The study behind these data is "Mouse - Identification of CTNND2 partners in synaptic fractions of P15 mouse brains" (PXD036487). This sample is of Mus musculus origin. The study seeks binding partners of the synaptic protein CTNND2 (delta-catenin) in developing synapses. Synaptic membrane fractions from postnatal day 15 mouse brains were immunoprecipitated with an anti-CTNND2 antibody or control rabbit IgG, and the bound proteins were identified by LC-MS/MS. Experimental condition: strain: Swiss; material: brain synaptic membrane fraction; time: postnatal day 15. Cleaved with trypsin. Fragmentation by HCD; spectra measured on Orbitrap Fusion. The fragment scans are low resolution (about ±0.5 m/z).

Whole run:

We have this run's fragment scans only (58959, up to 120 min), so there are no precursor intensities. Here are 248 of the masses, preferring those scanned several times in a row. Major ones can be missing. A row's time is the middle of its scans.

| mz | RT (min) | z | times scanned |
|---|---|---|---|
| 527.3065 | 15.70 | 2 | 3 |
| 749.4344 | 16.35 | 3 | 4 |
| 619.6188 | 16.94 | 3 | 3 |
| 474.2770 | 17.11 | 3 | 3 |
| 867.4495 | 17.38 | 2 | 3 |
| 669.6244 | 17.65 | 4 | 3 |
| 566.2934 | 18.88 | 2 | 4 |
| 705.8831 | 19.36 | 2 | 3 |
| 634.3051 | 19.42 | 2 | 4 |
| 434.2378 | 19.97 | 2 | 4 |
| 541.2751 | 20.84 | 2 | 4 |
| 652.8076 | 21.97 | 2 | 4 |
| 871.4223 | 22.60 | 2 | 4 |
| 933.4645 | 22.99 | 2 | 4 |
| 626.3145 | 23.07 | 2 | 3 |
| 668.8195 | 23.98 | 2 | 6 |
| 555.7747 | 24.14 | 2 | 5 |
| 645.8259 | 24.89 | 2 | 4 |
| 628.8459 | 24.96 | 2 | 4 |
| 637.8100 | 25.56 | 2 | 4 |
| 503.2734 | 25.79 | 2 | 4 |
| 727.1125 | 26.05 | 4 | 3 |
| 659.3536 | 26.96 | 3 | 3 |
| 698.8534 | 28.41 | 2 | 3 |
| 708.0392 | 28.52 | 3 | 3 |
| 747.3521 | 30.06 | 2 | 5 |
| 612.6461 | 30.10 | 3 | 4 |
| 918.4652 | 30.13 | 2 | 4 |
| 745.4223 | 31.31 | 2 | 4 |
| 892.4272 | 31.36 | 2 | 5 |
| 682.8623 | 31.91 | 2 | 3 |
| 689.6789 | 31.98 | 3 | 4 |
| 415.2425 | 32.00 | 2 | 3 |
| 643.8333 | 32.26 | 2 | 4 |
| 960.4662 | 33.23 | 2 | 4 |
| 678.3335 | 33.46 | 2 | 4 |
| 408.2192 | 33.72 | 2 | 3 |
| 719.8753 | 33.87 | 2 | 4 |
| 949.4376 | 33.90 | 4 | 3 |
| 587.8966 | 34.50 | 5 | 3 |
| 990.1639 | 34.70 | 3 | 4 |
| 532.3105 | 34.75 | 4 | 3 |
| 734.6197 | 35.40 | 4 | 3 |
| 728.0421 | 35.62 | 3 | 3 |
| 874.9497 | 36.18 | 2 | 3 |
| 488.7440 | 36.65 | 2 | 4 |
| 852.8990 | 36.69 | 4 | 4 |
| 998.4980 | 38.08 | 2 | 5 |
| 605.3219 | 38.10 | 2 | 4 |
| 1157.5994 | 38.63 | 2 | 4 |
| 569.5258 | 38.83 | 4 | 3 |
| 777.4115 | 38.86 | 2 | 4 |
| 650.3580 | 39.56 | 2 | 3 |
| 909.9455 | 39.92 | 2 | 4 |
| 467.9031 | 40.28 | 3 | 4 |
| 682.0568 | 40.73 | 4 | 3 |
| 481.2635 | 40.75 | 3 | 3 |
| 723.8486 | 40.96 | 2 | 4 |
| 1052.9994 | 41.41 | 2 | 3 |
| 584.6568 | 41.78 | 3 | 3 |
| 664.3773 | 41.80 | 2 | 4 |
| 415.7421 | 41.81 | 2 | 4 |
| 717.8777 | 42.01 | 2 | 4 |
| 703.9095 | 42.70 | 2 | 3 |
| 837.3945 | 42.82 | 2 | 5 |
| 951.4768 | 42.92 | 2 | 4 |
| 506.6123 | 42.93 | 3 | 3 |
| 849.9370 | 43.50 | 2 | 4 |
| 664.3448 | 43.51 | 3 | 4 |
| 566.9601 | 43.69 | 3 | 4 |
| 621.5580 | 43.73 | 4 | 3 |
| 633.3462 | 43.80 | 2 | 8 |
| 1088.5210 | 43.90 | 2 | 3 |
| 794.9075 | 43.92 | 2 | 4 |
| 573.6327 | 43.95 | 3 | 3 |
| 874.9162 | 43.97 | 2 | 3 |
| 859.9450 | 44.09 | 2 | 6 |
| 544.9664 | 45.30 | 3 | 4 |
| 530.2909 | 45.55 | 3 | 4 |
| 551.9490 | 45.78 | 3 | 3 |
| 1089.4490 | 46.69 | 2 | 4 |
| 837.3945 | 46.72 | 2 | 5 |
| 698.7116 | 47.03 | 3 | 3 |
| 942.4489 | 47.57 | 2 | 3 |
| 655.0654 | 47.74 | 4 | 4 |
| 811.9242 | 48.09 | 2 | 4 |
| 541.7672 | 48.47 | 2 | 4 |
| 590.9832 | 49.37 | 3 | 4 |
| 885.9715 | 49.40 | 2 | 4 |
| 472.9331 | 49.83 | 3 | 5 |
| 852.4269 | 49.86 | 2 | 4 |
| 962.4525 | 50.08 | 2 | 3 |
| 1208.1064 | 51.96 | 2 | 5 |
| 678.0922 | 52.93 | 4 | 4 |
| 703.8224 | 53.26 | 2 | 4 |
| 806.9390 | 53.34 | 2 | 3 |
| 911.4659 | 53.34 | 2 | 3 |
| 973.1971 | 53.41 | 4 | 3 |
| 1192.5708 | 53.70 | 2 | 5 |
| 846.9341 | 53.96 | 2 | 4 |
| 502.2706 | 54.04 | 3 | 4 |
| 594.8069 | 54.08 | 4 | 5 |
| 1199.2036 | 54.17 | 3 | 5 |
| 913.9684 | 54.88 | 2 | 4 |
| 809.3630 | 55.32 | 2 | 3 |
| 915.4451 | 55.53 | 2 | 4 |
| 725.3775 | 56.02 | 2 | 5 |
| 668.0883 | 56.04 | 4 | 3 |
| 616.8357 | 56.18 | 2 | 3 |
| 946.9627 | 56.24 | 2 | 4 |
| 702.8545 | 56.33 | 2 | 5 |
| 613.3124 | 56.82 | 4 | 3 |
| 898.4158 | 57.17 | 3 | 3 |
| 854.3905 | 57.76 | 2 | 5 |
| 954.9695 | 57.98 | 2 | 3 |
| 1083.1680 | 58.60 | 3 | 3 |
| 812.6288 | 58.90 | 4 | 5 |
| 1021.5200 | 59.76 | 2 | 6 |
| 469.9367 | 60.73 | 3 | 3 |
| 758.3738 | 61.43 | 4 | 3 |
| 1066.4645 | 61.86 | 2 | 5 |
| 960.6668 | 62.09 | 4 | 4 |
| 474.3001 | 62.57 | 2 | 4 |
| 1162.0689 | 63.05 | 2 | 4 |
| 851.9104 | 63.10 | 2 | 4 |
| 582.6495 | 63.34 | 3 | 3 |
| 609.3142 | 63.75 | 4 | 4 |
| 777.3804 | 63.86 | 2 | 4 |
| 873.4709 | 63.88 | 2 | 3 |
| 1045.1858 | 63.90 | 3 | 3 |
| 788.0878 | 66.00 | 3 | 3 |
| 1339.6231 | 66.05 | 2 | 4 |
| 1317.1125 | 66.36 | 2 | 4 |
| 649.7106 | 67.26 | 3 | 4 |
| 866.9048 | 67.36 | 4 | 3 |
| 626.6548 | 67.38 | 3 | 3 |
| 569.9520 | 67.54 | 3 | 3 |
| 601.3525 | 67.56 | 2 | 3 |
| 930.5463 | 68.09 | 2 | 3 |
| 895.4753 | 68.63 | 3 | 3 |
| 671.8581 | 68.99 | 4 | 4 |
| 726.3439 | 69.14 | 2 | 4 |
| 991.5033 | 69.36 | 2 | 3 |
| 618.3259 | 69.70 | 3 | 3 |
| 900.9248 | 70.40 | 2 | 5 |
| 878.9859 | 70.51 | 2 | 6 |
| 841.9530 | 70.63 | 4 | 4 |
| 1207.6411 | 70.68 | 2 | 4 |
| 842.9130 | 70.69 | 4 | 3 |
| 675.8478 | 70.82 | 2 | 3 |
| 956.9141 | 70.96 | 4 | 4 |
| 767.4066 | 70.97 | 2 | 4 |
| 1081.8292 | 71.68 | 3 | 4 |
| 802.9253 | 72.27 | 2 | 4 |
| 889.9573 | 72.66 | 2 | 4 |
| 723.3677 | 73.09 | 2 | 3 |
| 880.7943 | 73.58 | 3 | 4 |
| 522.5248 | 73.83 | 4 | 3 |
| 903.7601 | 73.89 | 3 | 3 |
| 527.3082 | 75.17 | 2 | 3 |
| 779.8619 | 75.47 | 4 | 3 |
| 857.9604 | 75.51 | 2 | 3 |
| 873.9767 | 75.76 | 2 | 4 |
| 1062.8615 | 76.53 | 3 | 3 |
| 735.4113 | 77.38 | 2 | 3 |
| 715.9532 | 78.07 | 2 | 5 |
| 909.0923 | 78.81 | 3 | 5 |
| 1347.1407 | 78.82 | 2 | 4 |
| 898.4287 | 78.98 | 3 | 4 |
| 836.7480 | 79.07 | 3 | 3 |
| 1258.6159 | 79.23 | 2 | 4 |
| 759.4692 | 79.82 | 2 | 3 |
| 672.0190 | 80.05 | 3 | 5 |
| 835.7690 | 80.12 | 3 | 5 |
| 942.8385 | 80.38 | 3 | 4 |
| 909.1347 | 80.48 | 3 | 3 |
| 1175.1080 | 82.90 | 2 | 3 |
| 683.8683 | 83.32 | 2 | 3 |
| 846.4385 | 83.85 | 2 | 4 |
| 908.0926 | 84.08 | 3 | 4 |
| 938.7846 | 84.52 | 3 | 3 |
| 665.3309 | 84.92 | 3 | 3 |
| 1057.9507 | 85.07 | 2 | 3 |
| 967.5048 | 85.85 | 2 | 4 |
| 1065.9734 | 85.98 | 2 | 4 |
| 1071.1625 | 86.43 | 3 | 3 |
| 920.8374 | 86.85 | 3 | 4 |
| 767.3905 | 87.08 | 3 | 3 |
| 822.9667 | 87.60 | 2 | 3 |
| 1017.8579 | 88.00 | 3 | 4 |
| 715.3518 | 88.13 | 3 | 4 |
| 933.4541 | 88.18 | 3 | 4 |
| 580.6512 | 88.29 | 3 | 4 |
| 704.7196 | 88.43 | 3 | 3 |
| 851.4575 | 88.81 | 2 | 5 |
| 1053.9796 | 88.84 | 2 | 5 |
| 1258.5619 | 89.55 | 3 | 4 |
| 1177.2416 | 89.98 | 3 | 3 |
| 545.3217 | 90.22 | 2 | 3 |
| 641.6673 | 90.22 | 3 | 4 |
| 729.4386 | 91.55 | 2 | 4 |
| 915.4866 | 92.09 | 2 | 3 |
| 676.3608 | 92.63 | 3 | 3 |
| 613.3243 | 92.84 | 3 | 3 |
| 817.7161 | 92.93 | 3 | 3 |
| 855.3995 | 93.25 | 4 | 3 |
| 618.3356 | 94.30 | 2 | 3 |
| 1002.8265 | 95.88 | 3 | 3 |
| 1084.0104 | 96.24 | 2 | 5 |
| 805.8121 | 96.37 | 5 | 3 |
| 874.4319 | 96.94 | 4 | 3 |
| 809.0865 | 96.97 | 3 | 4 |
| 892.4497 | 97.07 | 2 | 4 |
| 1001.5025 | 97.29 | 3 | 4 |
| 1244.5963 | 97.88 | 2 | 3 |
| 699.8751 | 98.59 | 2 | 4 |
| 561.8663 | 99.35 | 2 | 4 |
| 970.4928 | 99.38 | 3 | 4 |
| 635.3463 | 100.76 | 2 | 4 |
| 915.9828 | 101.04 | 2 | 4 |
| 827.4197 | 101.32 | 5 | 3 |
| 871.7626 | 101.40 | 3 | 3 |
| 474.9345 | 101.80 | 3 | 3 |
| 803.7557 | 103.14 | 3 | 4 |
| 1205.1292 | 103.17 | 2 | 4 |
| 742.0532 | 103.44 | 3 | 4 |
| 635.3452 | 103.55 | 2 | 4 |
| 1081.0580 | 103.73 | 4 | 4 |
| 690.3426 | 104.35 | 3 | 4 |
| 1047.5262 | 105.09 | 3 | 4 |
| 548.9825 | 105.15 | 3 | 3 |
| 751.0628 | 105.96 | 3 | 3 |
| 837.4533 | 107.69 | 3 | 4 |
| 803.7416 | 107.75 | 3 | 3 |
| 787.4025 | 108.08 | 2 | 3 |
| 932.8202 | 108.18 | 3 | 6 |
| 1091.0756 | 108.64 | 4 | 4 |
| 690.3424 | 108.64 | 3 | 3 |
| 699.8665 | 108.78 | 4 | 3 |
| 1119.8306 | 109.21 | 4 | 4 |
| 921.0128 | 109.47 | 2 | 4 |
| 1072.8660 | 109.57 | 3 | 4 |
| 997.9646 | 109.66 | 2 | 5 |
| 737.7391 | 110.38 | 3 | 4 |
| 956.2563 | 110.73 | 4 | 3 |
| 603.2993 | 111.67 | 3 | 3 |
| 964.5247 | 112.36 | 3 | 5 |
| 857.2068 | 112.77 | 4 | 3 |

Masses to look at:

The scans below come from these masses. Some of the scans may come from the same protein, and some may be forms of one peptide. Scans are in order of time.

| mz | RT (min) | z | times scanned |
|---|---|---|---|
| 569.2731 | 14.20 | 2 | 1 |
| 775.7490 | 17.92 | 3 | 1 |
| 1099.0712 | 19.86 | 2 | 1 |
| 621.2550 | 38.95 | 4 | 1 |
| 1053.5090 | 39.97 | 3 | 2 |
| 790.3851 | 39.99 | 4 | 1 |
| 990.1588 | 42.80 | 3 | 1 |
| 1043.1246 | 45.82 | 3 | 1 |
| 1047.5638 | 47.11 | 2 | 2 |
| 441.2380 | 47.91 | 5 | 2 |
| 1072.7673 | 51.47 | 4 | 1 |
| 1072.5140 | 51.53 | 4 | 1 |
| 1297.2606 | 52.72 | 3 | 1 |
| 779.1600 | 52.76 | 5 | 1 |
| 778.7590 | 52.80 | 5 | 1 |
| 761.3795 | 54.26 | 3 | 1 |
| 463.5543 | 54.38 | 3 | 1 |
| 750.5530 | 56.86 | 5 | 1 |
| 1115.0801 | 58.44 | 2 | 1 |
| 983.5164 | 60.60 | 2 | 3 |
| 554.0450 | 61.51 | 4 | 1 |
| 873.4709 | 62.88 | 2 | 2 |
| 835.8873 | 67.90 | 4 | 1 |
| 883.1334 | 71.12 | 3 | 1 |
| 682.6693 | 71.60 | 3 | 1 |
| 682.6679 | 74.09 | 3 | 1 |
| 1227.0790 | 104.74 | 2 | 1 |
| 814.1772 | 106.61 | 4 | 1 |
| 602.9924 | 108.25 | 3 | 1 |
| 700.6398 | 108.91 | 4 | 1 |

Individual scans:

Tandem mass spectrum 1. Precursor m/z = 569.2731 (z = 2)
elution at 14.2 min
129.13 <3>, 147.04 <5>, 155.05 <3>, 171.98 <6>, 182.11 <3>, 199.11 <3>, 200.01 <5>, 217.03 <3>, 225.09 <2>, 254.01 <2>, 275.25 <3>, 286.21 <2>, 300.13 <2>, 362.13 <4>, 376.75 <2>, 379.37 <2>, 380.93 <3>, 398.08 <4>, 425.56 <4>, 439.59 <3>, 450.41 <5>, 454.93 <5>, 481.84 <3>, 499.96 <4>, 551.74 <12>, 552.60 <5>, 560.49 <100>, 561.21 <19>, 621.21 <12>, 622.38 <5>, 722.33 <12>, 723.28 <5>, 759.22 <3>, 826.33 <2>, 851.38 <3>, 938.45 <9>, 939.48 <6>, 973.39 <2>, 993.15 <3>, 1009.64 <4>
Peptide matches:
#1 QASETGSDSKK, probability 0.99
Peak labels: 129.13 y1-H2O | 147.04 y1 | 171.98 a2 | 182.11 b2-H2O | 200.01 b2 | 275.25 y2 | 362.13 y3 | 398.08 b4-H2O | 560.49 precursor-H2O++ | 561.21 precursor-NH3++ | 621.21 y6 | 622.38 y6 isotope | 722.33 y7 | 723.28 y7 isotope | 759.22 b8-NH3 | 851.38 y8 | 938.45 y9 | 939.48 y9 isotope | 973.39 b10-H2O

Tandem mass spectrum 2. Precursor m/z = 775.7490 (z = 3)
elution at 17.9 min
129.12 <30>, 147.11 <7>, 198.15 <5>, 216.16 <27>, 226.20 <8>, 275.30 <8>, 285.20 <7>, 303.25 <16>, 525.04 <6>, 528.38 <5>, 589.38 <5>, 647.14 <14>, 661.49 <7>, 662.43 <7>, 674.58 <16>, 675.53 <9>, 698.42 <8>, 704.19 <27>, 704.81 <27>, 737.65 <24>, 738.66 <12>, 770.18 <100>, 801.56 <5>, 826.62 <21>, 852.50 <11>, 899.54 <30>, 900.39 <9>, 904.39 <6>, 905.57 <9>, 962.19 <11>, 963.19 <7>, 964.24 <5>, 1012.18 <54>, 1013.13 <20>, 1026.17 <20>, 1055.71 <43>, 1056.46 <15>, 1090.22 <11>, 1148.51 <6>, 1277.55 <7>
Peptide matches: no reliable match

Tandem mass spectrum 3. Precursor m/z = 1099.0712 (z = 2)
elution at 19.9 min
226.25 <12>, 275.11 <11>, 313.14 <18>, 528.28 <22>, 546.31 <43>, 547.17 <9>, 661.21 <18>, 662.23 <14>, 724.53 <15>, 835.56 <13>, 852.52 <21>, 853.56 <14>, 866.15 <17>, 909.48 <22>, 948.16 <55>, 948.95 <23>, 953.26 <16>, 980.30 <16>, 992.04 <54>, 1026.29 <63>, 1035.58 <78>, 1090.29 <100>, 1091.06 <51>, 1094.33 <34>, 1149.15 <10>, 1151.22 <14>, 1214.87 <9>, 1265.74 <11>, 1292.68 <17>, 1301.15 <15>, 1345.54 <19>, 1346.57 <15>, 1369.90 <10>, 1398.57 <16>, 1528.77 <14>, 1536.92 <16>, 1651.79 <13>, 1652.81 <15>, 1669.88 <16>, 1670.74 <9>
Peptide matches:
#1 SKSPKPVKPVEDEDDTGLQK, probability 0.99
Peak labels: 275.11 y2 or a3 | 528.28 b5 | 546.31 y5 | 547.17 y5 isotope | 661.21 y6 | 724.53 b7 | 835.56 b8-NH3 or y15++ | 852.52 b8 | 853.56 b8 isotope | 948.16 y17++ | 1026.29 b19++ | 1090.29 precursor-H2O++ | 1292.68 b12 | 1345.54 y12 | 1346.57 y12 isotope | 1536.92 b14 | 1651.79 b15 | 1652.81 y15-NH3 | 1669.88 y15 | 1670.74 y15 isotope

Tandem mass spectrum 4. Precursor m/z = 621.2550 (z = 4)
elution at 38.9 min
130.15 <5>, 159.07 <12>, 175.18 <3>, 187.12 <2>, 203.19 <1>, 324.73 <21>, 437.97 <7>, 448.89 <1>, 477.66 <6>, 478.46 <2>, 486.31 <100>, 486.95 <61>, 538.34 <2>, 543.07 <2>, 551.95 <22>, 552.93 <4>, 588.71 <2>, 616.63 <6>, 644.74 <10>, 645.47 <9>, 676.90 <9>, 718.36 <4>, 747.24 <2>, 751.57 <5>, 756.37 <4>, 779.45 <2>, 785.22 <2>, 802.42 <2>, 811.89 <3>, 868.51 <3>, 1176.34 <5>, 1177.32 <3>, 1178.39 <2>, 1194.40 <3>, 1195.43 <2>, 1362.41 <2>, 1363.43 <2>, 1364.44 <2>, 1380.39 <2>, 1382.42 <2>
Peptide matches: none found

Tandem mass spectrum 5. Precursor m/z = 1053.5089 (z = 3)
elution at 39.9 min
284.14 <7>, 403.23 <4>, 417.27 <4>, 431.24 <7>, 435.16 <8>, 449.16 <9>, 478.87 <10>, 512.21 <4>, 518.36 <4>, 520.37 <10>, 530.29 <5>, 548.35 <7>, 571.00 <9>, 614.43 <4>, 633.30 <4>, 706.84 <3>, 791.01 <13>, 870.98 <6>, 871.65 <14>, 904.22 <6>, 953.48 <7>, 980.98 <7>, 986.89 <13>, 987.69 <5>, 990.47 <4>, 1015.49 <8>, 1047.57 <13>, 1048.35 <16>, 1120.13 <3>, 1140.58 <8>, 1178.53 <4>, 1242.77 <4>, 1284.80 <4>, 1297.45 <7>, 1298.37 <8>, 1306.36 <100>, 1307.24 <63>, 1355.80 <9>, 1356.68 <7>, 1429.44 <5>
Peptide matches:
#1 LSTFVPYQDRGGQEPAGAGSPSPPEDRNTK, probability 0.90
Peak labels: 284.14 b3-H2O | 431.24 b4-H2O | 449.16 b4 | 478.87 y8++ | 518.36 y4 | 520.37 a5 | 530.29 b5-H2O | 548.35 b5 | 571.00 y10++ or y17+++ | 614.43 y11++ | 633.30 y5 | 706.84 y14++ | 791.01 y16++ | 904.22 y26+++ | 953.48 y27+++ | 986.89 y28+++ | 1047.57 precursor-H2O+++ | 1140.58 y10 | 1284.80 y12 | 1306.36 y25++ | 1355.80 y13 or y26++ | 1429.44 y27++

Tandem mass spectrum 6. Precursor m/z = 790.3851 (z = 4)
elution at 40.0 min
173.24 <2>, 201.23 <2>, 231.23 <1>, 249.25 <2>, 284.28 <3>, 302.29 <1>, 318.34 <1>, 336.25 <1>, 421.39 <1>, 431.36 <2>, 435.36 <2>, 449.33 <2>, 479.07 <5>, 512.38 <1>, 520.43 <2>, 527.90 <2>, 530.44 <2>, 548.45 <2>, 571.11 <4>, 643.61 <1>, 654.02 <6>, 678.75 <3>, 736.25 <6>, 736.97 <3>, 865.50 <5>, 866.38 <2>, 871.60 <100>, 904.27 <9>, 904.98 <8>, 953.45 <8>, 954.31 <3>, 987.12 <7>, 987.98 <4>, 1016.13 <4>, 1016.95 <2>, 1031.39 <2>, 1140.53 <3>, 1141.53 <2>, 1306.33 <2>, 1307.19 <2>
Same neutral mass as scan 5, at another charge and at about the same time. The peaks in common include scan 5's y8++, y10, y25++, y26+++, y27+++ and y28+++.
Peptide matches:
#1 LSTFVPYQDRGGQEPAGAGSPSPPEDRNTK, probability 0.90
Peak labels: 284.28 b3-H2O | 431.36 b4-H2O | 479.07 y8++ | 904.27 y26+++ | 953.45 y27+++ | 987.12 y28+++ | 1016.13 y29+++ | 1140.53 y10 | 1141.53 y10 isotope | 1306.33 y25++

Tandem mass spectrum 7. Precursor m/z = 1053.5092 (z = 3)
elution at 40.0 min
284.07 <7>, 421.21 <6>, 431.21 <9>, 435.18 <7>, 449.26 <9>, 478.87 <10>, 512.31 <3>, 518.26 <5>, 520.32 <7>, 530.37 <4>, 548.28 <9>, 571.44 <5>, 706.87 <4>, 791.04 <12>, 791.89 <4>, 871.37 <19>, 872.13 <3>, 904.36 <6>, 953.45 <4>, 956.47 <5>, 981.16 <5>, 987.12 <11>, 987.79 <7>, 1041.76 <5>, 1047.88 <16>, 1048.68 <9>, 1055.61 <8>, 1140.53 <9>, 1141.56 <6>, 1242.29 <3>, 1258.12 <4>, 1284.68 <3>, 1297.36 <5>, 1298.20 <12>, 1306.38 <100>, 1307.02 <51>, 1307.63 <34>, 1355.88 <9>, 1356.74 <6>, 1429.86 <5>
Same precursor as scan 5 and at about the same time. Recurring here: scan 5's y8++, y10, y12, y14++, y16++, y25++, y27+++ and y28+++.
Peptide matches:
#1 LSTFVPYQDRGGQEPAGAGSPSPPEDRNTK, probability 0.90
Peak labels: 284.07 b3-H2O | 431.21 b4-H2O | 449.26 b4 | 478.87 y8++ | 518.26 y4 | 520.32 a5 | 530.37 b5-H2O | 548.28 b5 | 706.87 y14++ | 791.04 y16++ | 871.37 y25+++ | 953.45 y27+++ | 956.47 y8 | 987.12 y28+++ | 1047.88 precursor-H2O+++ | 1140.53 y10 | 1284.68 y12 | 1306.38 y25++ | 1355.88 y26++

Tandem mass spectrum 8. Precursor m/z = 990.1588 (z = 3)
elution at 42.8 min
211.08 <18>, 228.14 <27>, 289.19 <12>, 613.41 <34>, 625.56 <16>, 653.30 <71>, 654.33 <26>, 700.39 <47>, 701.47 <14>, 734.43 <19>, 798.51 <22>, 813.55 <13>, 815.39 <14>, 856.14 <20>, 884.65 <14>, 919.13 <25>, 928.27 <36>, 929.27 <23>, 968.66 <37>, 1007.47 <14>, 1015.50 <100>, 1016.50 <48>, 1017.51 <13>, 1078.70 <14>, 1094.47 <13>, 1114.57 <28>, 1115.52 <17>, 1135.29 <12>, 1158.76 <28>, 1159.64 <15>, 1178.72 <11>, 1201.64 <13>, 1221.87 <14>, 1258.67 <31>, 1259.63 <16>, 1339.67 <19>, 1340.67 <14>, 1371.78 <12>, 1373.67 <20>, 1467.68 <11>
Peptide matches:
#1 ARPSQLPEQSSSAQQN(deam)GSVSDISPVQAAK, probability 0.95
Peak labels: 211.08 b2-NH3 | 228.14 b2 | 289.19 y3 | 613.41 y6 | 653.30 b6 | 654.33 b6 isotope | 700.39 y7 | 701.47 y7 isotope | 734.43 b14++ | 798.51 b15++ | 813.55 y8 | 815.39 y16++ | 856.14 b16++ | 884.65 b17++ | 919.13 b18-H2O++ | 928.27 b18++ | 968.66 b19-H2O++ | 1007.47 b9 | 1015.50 y10 | 1016.50 y10 isotope | 1078.70 b21++ | 1094.47 b10 | 1114.57 y11 | 1115.52 y11 isotope | 1135.29 b22++ | 1158.76 y23++ | 1178.72 b23++ | 1201.64 y12 | 1258.67 y13 | 1259.63 y13 isotope | 1339.67 b13 | 1373.67 y14 | 1467.68 b14

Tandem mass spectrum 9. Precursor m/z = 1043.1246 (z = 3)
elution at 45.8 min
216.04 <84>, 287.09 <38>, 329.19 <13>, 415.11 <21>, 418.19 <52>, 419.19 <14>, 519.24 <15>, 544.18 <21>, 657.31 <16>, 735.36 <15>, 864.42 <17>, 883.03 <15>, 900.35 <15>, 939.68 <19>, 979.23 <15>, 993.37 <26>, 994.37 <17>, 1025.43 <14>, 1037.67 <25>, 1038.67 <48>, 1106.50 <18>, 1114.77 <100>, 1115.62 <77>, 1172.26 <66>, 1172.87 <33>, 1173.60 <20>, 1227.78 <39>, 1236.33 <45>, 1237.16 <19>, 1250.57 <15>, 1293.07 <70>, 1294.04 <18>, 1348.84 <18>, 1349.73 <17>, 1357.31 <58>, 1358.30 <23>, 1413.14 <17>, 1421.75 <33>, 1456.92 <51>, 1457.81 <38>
Peptide matches:
#1 SQAQELQDPSQHSYYDSGLEESETPSSK, probability 0.99
Peak labels: 216.04 b2 | 287.09 b3 | 329.19 b6++ | 415.11 b4 | 418.19 y4 | 419.19 y4 isotope | 519.24 y5 | 544.18 b5 | 657.31 b6 | 735.36 y7 | 864.42 y8 | 900.35 b8 | 939.68 b16++ | 993.37 y9 | 994.37 y9 isotope | 1106.50 y10 | 1114.77 y20++ | 1172.26 y21++ | 1236.33 y22++ | 1250.57 y12 | 1293.07 y23++ | 1357.31 y24++ | 1456.92 y26++

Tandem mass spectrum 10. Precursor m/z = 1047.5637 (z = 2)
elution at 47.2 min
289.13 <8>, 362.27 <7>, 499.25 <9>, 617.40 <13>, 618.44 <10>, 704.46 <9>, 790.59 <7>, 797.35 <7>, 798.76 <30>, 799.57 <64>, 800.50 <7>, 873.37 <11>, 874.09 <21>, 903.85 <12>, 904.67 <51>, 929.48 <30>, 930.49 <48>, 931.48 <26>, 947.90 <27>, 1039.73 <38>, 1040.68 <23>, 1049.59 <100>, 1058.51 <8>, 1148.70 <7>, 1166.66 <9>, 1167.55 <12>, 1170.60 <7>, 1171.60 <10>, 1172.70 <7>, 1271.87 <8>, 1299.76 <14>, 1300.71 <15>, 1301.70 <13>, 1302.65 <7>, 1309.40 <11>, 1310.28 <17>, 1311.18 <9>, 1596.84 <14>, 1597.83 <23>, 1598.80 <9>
Peptide matches:
#1 SNSPLPSIQLQPQSPSASKK, probability 0.90
Peak labels: 289.13 b3 | 362.27 y3 | 499.25 b5 | 617.40 y6 | 704.46 y7 | 798.76 y15++ | 903.85 y17++ | 929.48 y9 | 1148.70 b11-NH3 | 1170.60 y11

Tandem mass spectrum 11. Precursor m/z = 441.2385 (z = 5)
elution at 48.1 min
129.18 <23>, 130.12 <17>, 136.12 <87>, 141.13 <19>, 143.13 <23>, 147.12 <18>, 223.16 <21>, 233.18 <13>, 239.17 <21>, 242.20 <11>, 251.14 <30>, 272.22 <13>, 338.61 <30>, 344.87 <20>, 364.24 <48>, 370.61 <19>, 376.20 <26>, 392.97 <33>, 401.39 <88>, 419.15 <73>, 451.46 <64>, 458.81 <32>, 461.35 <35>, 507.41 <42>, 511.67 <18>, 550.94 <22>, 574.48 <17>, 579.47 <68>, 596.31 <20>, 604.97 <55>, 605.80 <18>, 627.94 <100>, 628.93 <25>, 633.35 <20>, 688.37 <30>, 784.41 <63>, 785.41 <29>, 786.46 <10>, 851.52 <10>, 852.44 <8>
Peptide matches:
#1 IHLPLNYPPGSPDLGRHYR, probability 0.99
Peak labels: 136.12 immonium Y | 223.16 a2 | 233.18 b2-H2O | 251.14 b2 | 344.87 b6++ or y5++ | 364.24 b3 | 401.39 y6++ | 419.15 y11+++ | 451.46 y12+++ | 458.81 y7++ | 461.35 b4 | 507.41 y8++ | 550.94 y9++ | 574.48 b5 | 579.47 y10++ | 627.94 y11++ | 688.37 y5 or b6 | 784.41 y6-NH3 | 785.41 y6-NH3 isotope | 851.52 b7

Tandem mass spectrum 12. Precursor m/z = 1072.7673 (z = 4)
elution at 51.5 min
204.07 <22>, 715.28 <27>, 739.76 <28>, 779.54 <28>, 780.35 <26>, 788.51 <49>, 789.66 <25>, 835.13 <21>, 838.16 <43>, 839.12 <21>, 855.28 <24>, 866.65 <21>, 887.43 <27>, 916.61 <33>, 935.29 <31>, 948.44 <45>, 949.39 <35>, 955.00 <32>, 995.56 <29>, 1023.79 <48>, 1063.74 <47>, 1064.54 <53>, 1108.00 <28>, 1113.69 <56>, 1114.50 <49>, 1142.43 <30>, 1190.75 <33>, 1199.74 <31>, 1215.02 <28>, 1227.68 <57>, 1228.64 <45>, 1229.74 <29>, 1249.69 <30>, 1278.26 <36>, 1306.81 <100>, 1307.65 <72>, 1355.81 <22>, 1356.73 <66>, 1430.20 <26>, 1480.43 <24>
Peptide matches:
#1 KHQVVQDLPPANTFVGTGDTTSTGSEQYSDYSYRTNPPK with an M+2 precursor, probability 0.55
Peak labels: 715.28 b13++ | 779.54 b14-H2O++ | 788.51 b14++ | 838.16 b15++ | 866.65 b16++ | 948.44 b8 | 949.39 b8 isotope | 1113.69 y31+++ | 1142.43 b10 | 1227.68 y22++ | 1278.26 y23++ | 1306.81 y24++ | 1355.81 y25++ | 1480.43 b28++ or y27++

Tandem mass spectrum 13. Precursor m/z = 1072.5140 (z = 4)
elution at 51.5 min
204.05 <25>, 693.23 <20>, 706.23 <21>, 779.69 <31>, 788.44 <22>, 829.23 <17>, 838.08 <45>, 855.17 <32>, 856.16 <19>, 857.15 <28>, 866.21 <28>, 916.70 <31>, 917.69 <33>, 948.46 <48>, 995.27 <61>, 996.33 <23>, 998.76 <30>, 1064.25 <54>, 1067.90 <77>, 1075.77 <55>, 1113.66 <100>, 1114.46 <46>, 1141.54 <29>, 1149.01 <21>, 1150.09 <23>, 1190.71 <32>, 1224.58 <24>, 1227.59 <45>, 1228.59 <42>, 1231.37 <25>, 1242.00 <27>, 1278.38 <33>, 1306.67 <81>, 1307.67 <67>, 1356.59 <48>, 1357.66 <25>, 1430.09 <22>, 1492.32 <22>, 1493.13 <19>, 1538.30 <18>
Peptide matches:
#1 KHQVVQDLPPANTFVGTGDTTSTGSEQYSDYSYRTNPPK with an M+1 precursor, probability 0.60
Peak labels: 788.44 b14++ | 838.08 b15++ | 948.46 b8 | 1067.90 precursor-H2O++++ | 1113.66 y31+++ | 1141.54 y20++ | 1227.59 y22++ | 1278.38 y23++ | 1306.67 y24++ | 1356.59 y25++ | 1430.09 y26++

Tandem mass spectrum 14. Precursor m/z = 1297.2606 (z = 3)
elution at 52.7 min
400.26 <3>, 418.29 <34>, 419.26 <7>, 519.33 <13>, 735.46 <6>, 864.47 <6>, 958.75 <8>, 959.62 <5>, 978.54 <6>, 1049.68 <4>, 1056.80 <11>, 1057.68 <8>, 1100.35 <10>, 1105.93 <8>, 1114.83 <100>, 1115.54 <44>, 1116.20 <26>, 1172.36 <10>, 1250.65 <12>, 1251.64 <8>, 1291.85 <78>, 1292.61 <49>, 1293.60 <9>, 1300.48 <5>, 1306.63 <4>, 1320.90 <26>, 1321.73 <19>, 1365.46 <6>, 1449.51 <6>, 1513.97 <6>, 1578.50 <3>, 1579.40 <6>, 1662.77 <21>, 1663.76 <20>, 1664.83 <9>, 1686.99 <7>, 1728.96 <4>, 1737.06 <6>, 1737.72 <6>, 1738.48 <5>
Against scan 9, the neutral mass is about 762.41 Da heavier. Recurring here: scan 9's y4, y5, y7, y8, y12, y20++ and y21++. Shifted by that mass, divided by the ion's charge: that scan's b2 to 978.54 (b9 here), b3 to 1049.68 (b10 here), b5 to 1306.63 (b12 here), b8 to 1662.77 (b15 here), b16++ to 1320.90 (b23++ here).
Peptide matches:
#1 RVTFSATSQAQELQDPSQHSYYDSGLEESETPSSK, probability 0.90
Peak labels: 400.26 y4-H2O | 418.29 y4 | 419.26 y4 isotope | 519.33 y5 | 735.46 y7 | 864.47 y8 | 958.75 y17++ | 978.54 b9 | 1049.68 b10 | 1056.80 b19++ | 1100.35 b20++ | 1114.83 y20++ | 1172.36 y21++ | 1250.65 y12 | 1251.64 y12 isotope | 1306.63 b12 | 1320.90 b23++ | 1365.46 y13 | 1449.51 b26++ | 1513.97 b27++ | 1578.50 b28++ | 1662.77 b15 | 1663.76 b15 isotope | 1737.06 b31++

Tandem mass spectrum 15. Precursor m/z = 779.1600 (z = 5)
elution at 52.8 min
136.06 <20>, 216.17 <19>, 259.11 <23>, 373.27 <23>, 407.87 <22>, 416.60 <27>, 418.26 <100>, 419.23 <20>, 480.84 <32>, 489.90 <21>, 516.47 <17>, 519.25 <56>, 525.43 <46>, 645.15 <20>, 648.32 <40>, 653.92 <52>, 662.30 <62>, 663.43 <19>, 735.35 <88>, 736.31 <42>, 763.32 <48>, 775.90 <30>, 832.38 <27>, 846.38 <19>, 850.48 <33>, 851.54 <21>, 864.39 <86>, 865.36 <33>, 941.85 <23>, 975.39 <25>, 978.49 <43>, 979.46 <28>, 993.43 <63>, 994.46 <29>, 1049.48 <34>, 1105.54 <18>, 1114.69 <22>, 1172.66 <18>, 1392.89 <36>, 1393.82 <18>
Peptide matches:
#1 RVTFSATSQAQELQDPSQHSYYDSGLEESETPSSK with an M+2 precursor, probability 0.90
Peak labels: 136.06 immonium Y | 216.17 y2-H2O | 373.27 b7-H2O++ | 418.26 y4 | 419.23 y4 isotope | 489.90 b9++ | 519.25 y5 | 525.43 b10++ | 648.32 y6 | 653.92 b12++ | 662.30 b6 | 663.43 b6 isotope | 735.35 y7 | 736.31 y7 isotope | 763.32 b7 | 832.38 b8-H2O or b15++ | 846.38 y8-H2O or y15++ | 850.48 b8 | 851.54 b8 isotope | 864.39 y8 | 865.36 y8 isotope | 975.39 y9-H2O | 978.49 b9 | 979.46 b9 isotope | 993.43 y9 | 994.46 y9 isotope | 1049.48 b10 | 1105.54 y20-H2O++ | 1114.69 y20++ | 1392.89 b25++

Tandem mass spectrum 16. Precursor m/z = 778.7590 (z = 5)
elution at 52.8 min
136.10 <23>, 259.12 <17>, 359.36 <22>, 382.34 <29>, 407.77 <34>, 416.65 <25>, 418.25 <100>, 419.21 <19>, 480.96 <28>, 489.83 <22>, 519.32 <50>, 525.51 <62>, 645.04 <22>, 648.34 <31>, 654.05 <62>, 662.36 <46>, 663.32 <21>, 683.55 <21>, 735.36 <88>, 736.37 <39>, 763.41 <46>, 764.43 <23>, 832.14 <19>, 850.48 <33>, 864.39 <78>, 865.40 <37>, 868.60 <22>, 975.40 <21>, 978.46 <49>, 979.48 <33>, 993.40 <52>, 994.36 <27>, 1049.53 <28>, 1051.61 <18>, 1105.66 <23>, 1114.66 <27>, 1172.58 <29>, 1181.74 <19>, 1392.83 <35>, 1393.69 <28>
Same neutral mass as scan 14, at another charge and at about the same time. Recurring here: scan 14's b9, b10, y4, y5, y7, y8 and y20++.
Peptide matches:
#1 RVTFSATSQAQELQDPSQHSYYDSGLEESETPSSK, probability 0.90
Peak labels: 136.10 immonium Y | 382.34 b7++ | 418.25 y4 | 419.21 y4 isotope | 489.83 b9++ | 519.32 y5 | 525.51 b10++ | 648.34 y6 | 654.05 b12++ | 662.36 b6 | 663.32 b6 isotope | 683.55 y13++ | 735.36 y7 | 736.37 y7 isotope | 763.41 b7 | 764.43 b7 isotope | 832.14 b15++ | 850.48 b8 | 864.39 y8 | 865.40 y8 isotope | 975.40 y9-H2O | 978.46 b9 | 979.48 b9 isotope | 993.40 y9 | 994.36 y9 isotope | 1049.53 b10 | 1105.66 y20-H2O++ | 1114.66 y20++ | 1181.74 b21++ | 1392.83 b25++

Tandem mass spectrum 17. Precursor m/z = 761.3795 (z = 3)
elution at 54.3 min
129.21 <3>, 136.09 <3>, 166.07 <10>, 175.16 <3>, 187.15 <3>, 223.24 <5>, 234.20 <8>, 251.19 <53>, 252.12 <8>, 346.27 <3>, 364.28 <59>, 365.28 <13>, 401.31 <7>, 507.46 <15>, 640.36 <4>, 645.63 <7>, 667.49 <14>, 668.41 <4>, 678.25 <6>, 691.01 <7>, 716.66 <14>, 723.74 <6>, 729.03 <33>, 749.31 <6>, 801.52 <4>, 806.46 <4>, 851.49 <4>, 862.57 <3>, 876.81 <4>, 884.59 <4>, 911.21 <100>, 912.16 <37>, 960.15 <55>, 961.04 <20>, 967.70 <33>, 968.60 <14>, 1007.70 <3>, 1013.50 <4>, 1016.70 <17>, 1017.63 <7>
Relative to scan 11, this peptide measures about 79.96 Da heavier. Shared peaks include that scan's b2, b3, b7, y6++ and y8++.
Peptide matches:
#1 IHLPLNYPPGS(ph)PDLGRHYR, probability 0.90
Peak labels: 136.09 immonium Y | 175.16 y1 | 223.24 a2 | 234.20 b2-NH3 | 251.19 b2 | 346.27 b3-H2O | 364.28 b3 | 365.28 b3 isotope | 401.31 y6++ | 507.46 y8++ | 640.36 y16+++ | 667.49 y12-H3PO4++ | 678.25 y17+++ | 716.66 y12++ | 723.74 y18+++ | 729.03 precursor-H3PO4+++ | 801.52 y6 | 851.49 b7 | 862.57 y15-H3PO4++ | 911.21 y16-H3PO4++ or y15++ | 960.15 y16++ | 967.70 y17-H3PO4++ | 1013.50 y8 | 1016.70 y17++

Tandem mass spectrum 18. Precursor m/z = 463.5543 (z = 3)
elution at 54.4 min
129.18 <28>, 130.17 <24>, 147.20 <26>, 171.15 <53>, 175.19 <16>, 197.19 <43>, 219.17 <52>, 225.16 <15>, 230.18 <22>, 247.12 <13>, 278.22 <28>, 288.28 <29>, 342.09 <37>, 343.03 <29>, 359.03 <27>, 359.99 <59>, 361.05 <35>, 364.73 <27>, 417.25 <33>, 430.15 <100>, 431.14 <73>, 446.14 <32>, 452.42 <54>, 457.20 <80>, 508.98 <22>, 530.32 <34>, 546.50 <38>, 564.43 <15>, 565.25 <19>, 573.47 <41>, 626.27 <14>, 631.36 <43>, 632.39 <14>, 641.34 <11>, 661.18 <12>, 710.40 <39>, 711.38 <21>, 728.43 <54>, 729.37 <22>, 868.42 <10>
Peptide matches:
#1 DMNDNAPTIEIR, probability 0.99
Peak labels: 175.19 y1 | 219.17 a2 | 247.12 b2 | 288.28 y2 | 364.73 y6++ | 417.25 y3 | 430.15 b8++ | 457.20 y8++ | 530.32 y4 | 631.36 y5 | 632.39 y5 isotope | 661.18 b6 | 728.43 y6 | 729.37 y6 isotope

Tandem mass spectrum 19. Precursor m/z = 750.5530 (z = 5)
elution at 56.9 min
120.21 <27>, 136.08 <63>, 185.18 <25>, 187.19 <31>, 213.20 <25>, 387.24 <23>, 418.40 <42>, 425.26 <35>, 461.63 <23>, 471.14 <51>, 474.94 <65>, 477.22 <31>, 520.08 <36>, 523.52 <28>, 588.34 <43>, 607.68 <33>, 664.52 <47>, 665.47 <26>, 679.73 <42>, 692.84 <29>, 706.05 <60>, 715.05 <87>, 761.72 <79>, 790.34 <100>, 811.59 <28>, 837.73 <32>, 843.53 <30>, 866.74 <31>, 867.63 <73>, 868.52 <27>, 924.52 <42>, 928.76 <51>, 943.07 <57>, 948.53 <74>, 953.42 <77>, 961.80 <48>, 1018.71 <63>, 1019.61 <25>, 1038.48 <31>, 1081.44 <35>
Peptide matches:
#1 KHQVVQDLPPANTFVGTGDTTSTGSEQYSDYSYR, probability 0.90
Peak labels: 120.21 immonium F | 136.08 immonium Y | 213.20 y3++ | 418.40 b7++ | 425.26 y3 | 474.94 b8++ | 523.52 b9++ | 588.34 y4 | 664.52 b12++ | 715.05 b13++ | 790.34 y6 | 866.74 b16++ | 948.53 b8 | 953.42 y7 | 1081.44 y8

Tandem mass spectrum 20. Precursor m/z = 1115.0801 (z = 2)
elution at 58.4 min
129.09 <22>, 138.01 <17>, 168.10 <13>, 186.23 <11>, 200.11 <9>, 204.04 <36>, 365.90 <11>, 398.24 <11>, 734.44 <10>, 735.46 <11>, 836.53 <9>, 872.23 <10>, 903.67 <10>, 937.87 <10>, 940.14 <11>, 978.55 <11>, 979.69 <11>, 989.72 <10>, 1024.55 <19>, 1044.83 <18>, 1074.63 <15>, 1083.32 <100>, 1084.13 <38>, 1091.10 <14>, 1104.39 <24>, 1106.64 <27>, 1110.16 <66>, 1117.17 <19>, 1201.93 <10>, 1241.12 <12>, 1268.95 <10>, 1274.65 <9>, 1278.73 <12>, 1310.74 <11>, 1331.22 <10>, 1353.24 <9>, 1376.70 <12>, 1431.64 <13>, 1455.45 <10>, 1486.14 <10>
Peptide matches:
#1 AQVVVTVKDM(ox)NDNAPTIEIR, probability 0.50
#2 HRSSISGPFPPSSSLHSVPPR, probability 0.15
More than one sequence is compatible with the scan.
Peak labels under the best match: 200.11 b2 | 398.24 b4

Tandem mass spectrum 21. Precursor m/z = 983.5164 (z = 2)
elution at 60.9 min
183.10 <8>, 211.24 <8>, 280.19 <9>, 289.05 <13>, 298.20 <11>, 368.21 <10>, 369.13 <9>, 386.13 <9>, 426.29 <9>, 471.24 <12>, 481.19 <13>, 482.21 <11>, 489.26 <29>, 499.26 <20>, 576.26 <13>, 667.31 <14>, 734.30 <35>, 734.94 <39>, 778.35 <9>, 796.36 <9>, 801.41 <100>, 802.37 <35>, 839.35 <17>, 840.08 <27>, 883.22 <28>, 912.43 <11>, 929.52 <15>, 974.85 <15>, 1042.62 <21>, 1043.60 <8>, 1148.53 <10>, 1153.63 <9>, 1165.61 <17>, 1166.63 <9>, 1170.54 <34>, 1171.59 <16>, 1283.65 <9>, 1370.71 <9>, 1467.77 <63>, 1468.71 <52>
Compared with scan 10, the neutral mass is about 128.09 Da lighter. Recurring here: that scan's b3 and b5. Moved by the same mass, divided by the ion's charge: scan 10's y6 to 489.26 (y5 here), y7 to 576.26 (y6 here), y9 to 801.41 (y8 here), y11 to 1042.62 (y10 here), y15++ to 734.30 (y14++ here).
Peptide matches:
#1 SNSPLPSIQLQPQSPSASK, probability 0.99
Peak labels: 289.05 b3 | 368.21 b4-H2O | 386.13 b4 | 471.24 a5 or y5-H2O | 481.19 b5-H2O | 489.26 y5 | 499.26 b5 | 576.26 y6 | 734.30 y14++ | 778.35 b8-H2O | 796.36 b8 | 801.41 y8 | 802.37 y8 isotope | 839.35 y16++ | 883.22 y17++ | 912.43 y9-NH3 | 929.52 y9 | 1042.62 y10 | 1043.60 y10 isotope | 1148.53 b11-NH3 | 1153.63 y11-NH3 | 1165.61 b11 | 1166.63 b11 isotope | 1170.54 y11 | 1171.59 y11 isotope | 1283.65 y12 | 1370.71 y13 | 1467.77 y14 | 1468.71 y14 isotope

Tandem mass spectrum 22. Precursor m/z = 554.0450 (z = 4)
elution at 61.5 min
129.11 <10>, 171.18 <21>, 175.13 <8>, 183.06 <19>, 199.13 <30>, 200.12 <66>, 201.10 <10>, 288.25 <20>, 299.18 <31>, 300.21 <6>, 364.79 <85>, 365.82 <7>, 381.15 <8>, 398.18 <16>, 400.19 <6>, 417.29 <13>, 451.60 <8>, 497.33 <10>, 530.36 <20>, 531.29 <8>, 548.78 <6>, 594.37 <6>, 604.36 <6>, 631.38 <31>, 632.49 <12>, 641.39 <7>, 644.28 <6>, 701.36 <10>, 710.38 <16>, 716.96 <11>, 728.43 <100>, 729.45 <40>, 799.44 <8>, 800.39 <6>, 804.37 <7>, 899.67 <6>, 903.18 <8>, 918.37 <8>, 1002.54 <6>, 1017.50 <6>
Compared with scan 18, the neutral mass is about 824.51 Da heavier. Shared peaks include scan 18's y1, y2, y3, y4, y5, y6 and y6++.
Peptide matches:
#1 AQVVVTVKDMNDNAPTIEIR, probability 0.99
Peak labels: 175.13 y1 | 183.06 b2-NH3 | 200.12 b2 | 288.25 y2 | 299.18 b3 | 364.79 y6++ | 381.15 b4-NH3 | 398.18 b4 | 417.29 y3 | 497.33 b5 | 530.36 y4 | 531.29 y4 isotope | 631.38 y5 | 632.49 y5 isotope | 710.38 y6-H2O | 728.43 y6 | 729.45 y6 isotope | 799.44 y7

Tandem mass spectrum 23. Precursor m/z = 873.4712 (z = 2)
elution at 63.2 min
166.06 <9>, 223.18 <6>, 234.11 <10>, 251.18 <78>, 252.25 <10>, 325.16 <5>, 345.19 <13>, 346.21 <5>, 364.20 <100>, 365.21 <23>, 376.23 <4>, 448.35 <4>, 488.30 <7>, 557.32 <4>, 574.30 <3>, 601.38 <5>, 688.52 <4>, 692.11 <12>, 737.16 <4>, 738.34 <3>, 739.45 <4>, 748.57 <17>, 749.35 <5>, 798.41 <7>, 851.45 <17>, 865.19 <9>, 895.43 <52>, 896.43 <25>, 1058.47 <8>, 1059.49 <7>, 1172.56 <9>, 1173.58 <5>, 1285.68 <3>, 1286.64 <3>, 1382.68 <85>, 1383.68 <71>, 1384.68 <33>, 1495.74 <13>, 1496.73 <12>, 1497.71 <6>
Compared with scan 11, this peptide measures about 456.23 Da lighter. Recurring here: scan 11's b2, b3, b5 and b7.
Peptide matches:
#1 IHLPLNYPPGSPDLGR, probability 0.99
Peak labels: 223.18 a2 | 234.11 b2-NH3 | 251.18 b2 | 345.19 y3 | 364.20 b3 | 365.21 b3 isotope | 448.35 y9++ | 557.32 y5 | 574.30 b5 | 688.52 b6 | 692.11 y13++ | 739.45 y14-H2O++ | 748.57 y14++ | 798.41 y8 | 851.45 b7 | 865.19 precursor-NH3++ | 895.43 y9 | 896.43 y9 isotope | 1058.47 y10 | 1059.49 y10 isotope | 1172.56 y11 | 1173.58 y11 isotope | 1285.68 y12 | 1286.64 b12 | 1382.68 y13 | 1383.68 y13 isotope | 1495.74 y14

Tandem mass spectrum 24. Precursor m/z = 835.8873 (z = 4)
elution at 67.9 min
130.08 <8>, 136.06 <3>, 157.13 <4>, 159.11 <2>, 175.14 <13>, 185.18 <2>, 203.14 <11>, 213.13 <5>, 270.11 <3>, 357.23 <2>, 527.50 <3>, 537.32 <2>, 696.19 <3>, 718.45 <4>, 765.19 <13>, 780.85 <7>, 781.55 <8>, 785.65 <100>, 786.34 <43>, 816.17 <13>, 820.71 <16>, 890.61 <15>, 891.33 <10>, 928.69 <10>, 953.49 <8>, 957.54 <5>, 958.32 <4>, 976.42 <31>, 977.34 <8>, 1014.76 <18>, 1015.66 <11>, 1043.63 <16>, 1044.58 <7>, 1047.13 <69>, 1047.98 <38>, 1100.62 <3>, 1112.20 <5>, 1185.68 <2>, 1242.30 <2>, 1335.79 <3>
Peptide matches:
#1 TTPDGSIGEMEHPENDLRPLPDVAMTGTCTR, probability 0.90
Peak labels: 157.13 y1-H2O | 175.14 y1 | 185.18 b2-H2O | 203.14 b2 | 537.32 y5 | 696.19 y19+++ | 816.17 y15++ | 890.61 y24+++ | 976.42 y27+++ | 1014.76 y28+++ | 1043.63 y19++ | 1047.13 y29+++ | 1112.20 y20++

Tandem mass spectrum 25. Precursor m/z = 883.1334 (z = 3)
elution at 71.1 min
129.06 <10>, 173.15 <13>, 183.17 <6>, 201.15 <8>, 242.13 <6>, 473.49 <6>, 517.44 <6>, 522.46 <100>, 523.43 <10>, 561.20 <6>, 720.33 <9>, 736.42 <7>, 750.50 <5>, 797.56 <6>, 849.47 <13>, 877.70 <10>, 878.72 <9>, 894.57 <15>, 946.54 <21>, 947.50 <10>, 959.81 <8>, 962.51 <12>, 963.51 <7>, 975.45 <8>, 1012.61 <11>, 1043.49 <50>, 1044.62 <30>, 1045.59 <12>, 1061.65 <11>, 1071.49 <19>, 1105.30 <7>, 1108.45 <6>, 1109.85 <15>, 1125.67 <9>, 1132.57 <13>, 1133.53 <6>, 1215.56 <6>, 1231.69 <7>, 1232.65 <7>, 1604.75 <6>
Peptide matches:
#1 VKDYTIEIVAVDSGNPPLSSTNSLK, probability 0.90
Peak labels: 129.06 y1-H2O | 242.13 y2-H2O | 522.46 y10++ | 720.33 b6 | 736.42 y7 | 849.47 y8 or b7 | 946.54 y9 | 947.50 y9 isotope | 962.51 b8 | 963.51 b8 isotope | 1043.49 y10 or b20++ | 1061.65 b9 | 1071.49 y21++ | 1132.57 b10 | 1133.53 b10 isotope | 1231.69 b11 | 1604.75 b15

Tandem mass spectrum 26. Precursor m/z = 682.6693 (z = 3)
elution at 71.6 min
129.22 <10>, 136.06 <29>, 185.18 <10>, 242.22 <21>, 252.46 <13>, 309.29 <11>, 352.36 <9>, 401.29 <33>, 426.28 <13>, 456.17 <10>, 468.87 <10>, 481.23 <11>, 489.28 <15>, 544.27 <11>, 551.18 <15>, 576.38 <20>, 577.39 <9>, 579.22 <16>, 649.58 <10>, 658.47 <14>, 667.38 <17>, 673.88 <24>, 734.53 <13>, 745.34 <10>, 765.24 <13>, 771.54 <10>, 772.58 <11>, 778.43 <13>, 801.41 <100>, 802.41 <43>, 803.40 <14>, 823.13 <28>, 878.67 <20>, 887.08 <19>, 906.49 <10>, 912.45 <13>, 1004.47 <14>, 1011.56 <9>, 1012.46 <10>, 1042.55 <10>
Against scan 21, the neutral mass is about 79.97 Da heavier. Shared peaks include that scan's y5, y6, y8, y10 and y14++. Shifted by that mass: that scan's b5 to 579.22.
Peptide matches:
#1 SNS(ph)PLPSIQLQPQSPSASK, probability 0.55
#2 S(ph)NSPLPSIQLQPQSPSASK, probability 0.30
The site of the modification is ambiguous.
Peak labels under the best match: 401.29 y8++ | 481.23 b5-H3PO4 | 489.28 y5 | 576.38 y6 | 577.39 y6 isotope | 579.22 b5 | 734.53 y14++ | 745.34 b7-H2O | 778.43 b8-H3PO4 | 801.41 y8 | 802.41 y8 isotope | 906.49 b9-H3PO4 | 912.45 y9-NH3 | 1004.47 b9 | 1042.55 y10

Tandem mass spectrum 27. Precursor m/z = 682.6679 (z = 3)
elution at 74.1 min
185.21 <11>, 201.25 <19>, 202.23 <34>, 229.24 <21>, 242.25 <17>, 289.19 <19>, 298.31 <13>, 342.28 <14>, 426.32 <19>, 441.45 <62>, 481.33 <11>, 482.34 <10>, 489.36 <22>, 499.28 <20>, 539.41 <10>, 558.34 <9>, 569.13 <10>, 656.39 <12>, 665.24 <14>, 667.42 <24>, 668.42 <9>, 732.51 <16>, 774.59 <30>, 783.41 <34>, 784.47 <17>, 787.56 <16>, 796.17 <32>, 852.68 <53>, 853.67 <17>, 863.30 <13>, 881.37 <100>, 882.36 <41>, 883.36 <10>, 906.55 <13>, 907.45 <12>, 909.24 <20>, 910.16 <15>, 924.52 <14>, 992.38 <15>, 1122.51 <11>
Relative to scan 21, this peptide measures about 79.96 Da heavier. Shared peaks include that scan's b3, b5 and y5. Moved by the same mass, divided by the ion's charge: that scan's y6 to 656.39, y8 to 881.37, y10 to 1122.51, y14++ to 774.59.
Peptide matches:
#1 SNSPLPSIQLQPQS(ph)PSASK, probability 0.55
#2 SNSPLPSIQLQPQSPSAS(ph)K, probability 0.30
#3 SNSPLPSIQLQPQSPS(ph)ASK, probability 0.10
The site of the modification is ambiguous.
Peak labels under the best match: 202.23 b2 | 289.19 b3 | 441.45 y8++ | 481.33 b5-H2O | 489.36 y5 | 499.28 b5 | 558.34 y6-H3PO4 | 656.39 y6 | 774.59 y14++ | 783.41 y8-H3PO4 | 881.37 y8 | 882.36 y8 isotope | 906.55 b9-H2O | 924.52 b9 | 1122.51 y10

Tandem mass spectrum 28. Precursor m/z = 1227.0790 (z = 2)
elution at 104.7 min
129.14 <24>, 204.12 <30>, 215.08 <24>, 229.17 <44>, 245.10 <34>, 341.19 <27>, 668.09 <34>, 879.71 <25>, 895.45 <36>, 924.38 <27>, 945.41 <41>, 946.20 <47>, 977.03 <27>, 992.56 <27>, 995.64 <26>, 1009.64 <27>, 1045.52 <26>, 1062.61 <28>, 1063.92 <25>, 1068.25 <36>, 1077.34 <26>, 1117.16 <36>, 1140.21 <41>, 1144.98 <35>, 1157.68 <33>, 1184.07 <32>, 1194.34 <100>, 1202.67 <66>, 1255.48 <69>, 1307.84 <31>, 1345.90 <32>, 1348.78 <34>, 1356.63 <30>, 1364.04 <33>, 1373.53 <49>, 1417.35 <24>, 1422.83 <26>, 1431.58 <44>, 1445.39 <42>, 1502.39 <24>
Peptide matches: no reliable match

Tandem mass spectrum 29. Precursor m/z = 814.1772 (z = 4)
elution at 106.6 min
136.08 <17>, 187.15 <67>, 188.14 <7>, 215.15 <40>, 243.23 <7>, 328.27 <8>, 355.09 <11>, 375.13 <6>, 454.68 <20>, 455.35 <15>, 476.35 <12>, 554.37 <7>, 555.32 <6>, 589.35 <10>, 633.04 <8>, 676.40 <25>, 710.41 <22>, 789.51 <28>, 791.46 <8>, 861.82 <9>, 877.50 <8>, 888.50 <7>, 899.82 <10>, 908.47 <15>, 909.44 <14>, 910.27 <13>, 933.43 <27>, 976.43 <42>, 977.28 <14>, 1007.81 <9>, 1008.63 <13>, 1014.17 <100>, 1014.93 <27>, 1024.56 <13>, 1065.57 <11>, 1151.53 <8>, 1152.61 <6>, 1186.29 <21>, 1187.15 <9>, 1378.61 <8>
Peptide matches:
#1 TLLETLLVHSLDTPLDIDIAGDPEYERSK, probability 0.90
Peak labels: 136.08 immonium Y | 187.15 a2 | 215.15 b2 | 328.27 b3 | 454.68 y7++ | 554.37 b10++ | 633.04 y11++ | 791.46 y21+++ | 861.82 y23+++ | 899.82 y24+++ | 908.47 y7 | 933.43 y25+++ | 976.43 y26+++ | 1014.17 y27+++ | 1151.53 y10 | 1152.61 y10 isotope | 1186.29 y21++

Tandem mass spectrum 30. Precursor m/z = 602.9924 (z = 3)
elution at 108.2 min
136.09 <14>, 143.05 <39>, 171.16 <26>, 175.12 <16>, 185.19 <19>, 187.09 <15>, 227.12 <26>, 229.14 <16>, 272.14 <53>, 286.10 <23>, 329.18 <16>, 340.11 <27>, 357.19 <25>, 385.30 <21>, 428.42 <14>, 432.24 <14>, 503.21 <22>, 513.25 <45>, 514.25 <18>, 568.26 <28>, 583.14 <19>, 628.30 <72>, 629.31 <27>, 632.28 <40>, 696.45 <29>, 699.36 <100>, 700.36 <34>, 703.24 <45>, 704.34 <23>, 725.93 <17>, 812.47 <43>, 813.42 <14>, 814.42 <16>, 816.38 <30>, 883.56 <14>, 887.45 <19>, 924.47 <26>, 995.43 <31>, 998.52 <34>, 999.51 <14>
Peptide matches:
#1 LDGAPELLDALADQLPR, probability 0.99
Peak labels: 175.12 y1 | 229.14 b2 | 272.14 y2 | 286.10 b3 | 329.18 a4 | 357.19 b4 | 385.30 y3 | 513.25 y4 | 514.25 y4 isotope | 583.14 b6 | 628.30 y5 | 629.31 y5 isotope | 696.45 b7 | 699.36 y6 | 700.36 y6 isotope | 725.93 y13++ | 812.47 y7 | 813.42 y7 isotope | 883.56 y8 | 924.47 b9 | 995.43 b10 | 998.52 y9 | 999.51 y9 isotope

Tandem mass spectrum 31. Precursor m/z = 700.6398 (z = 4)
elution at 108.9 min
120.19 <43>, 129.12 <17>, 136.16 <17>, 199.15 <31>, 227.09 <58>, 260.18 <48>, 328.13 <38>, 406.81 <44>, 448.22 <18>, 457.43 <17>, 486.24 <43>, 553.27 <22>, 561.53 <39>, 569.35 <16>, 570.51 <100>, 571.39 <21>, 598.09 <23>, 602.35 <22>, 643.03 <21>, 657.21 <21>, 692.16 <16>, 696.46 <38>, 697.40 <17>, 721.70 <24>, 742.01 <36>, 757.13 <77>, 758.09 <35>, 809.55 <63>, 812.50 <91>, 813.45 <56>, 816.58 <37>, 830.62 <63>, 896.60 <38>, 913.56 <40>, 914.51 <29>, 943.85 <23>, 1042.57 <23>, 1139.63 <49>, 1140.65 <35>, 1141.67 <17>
Peptide matches:
#1 DTRIPLLKEVFEAFPETPINIDIK with an M+1 precursor, probability 0.99
Peak labels: 120.19 immonium F | 129.12 y1-H2O | 260.18 y2 | 406.81 y7++ | 457.43 y8++ | 486.24 b4 | 570.51 y10++ | 602.35 y5 | 657.21 b11++ or b17-H2O+++ | 696.46 b6 | 721.70 b12++ | 757.13 b13++ | 809.55 b7 or y21+++ | 812.50 y7 | 813.45 y7 isotope | 830.62 b14++ | 913.56 y8 | 914.51 y8 isotope | 943.85 b16++ | 1042.57 y9 | 1139.63 y10 | 1140.65 y10 isotope

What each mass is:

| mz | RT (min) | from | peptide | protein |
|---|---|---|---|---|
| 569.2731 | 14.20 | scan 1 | QASETGSDSKK | Pcdh1 |
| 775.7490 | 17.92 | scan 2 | unknown | - |
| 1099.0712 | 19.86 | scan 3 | SKSPKPVKPVEDEDDTGLQK | Pcdh1 |
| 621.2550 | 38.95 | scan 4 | unknown | - |
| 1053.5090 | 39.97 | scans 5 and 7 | LSTFVPYQDRGGQEPAGAGSPSPPEDRNTK | Pcdh1 |
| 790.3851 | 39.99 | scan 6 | LSTFVPYQDRGGQEPAGAGSPSPPEDRNTK | Pcdh1 |
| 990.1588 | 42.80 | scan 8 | ARPSQLPEQSSSAQQN(deam)GSVSDISPVQAAK | Kif2a |
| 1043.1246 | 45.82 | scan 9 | SQAQELQDPSQHSYYDSGLEESETPSSK | Pcdh1 |
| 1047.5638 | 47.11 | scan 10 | SNSPLPSIQLQPQSPSASKK | Pcdh1 |
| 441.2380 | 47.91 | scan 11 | IHLPLNYPPGSPDLGRHYR | Pcdh1 |
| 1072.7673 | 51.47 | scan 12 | KHQVVQDLPPANTFVGTGDTTSTGSEQYSDYSYRTNPPK with an M+2 precursor (uncertain) | Pcdh1, if the peptide is right |
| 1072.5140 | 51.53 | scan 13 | KHQVVQDLPPANTFVGTGDTTSTGSEQYSDYSYRTNPPK with an M+1 precursor (uncertain) | Pcdh1, if the peptide is right |
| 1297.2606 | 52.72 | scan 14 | RVTFSATSQAQELQDPSQHSYYDSGLEESETPSSK | Pcdh1 |
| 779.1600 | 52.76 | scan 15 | RVTFSATSQAQELQDPSQHSYYDSGLEESETPSSK with an M+2 precursor | Pcdh1 |
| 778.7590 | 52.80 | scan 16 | RVTFSATSQAQELQDPSQHSYYDSGLEESETPSSK | Pcdh1 |
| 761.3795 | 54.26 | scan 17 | IHLPLNYPPGS(ph)PDLGRHYR | Pcdh1 |
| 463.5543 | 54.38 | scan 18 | DMNDNAPTIEIR | Pcdh1 |
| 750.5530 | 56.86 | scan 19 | KHQVVQDLPPANTFVGTGDTTSTGSEQYSDYSYR | Pcdh1 |
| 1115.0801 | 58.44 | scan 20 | AQVVVTVKDM(ox)NDNAPTIEIR (only a guess) | Pcdh1, if the peptide is right |
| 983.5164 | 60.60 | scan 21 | SNSPLPSIQLQPQSPSASK | Pcdh1 |
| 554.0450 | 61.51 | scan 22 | AQVVVTVKDMNDNAPTIEIR | Pcdh1 |
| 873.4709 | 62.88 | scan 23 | IHLPLNYPPGSPDLGR | Pcdh1 |
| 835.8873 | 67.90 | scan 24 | TTPDGSIGEMEHPENDLRPLPDVAMTGTCTR | Pcdh1 |
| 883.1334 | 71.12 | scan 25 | VKDYTIEIVAVDSGNPPLSSTNSLK | Pcdh1 |
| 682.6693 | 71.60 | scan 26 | SNS(ph)PLPSIQLQPQSPSASK (site uncertain) | Pcdh1 |
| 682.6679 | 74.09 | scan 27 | SNSPLPSIQLQPQS(ph)PSASK (site uncertain) | Pcdh1 |
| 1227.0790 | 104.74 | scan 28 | unknown | - |
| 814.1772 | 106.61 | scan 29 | TLLETLLVHSLDTPLDIDIAGDPEYERSK | Pcdh1 |
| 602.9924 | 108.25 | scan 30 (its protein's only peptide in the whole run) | LDGAPELLDALADQLPR | Fibcd1 (rests on one peptide) |
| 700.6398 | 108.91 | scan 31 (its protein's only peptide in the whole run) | DTRIPLLKEVFEAFPETPINIDIK with an M+1 precursor | Gdpd1 (rests on one peptide) |

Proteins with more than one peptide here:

- Scans 1, 3, 5, 6, 7, 9, 10, 11, 14, 15, 16, 17, 18, 19, 21, 22, 23, 24, 25, 26, 27 and 29: 15 peptides of Protocadherin 1 (Pcdh1, F7BJK1). These scans cover residues 210-229, 283-293, 308-332, 659-687, 755-774, 791-862, 877-911, 931-961 and 991-1020 of its 1077 residues. Scans 12, 13 and 20 may belong here too.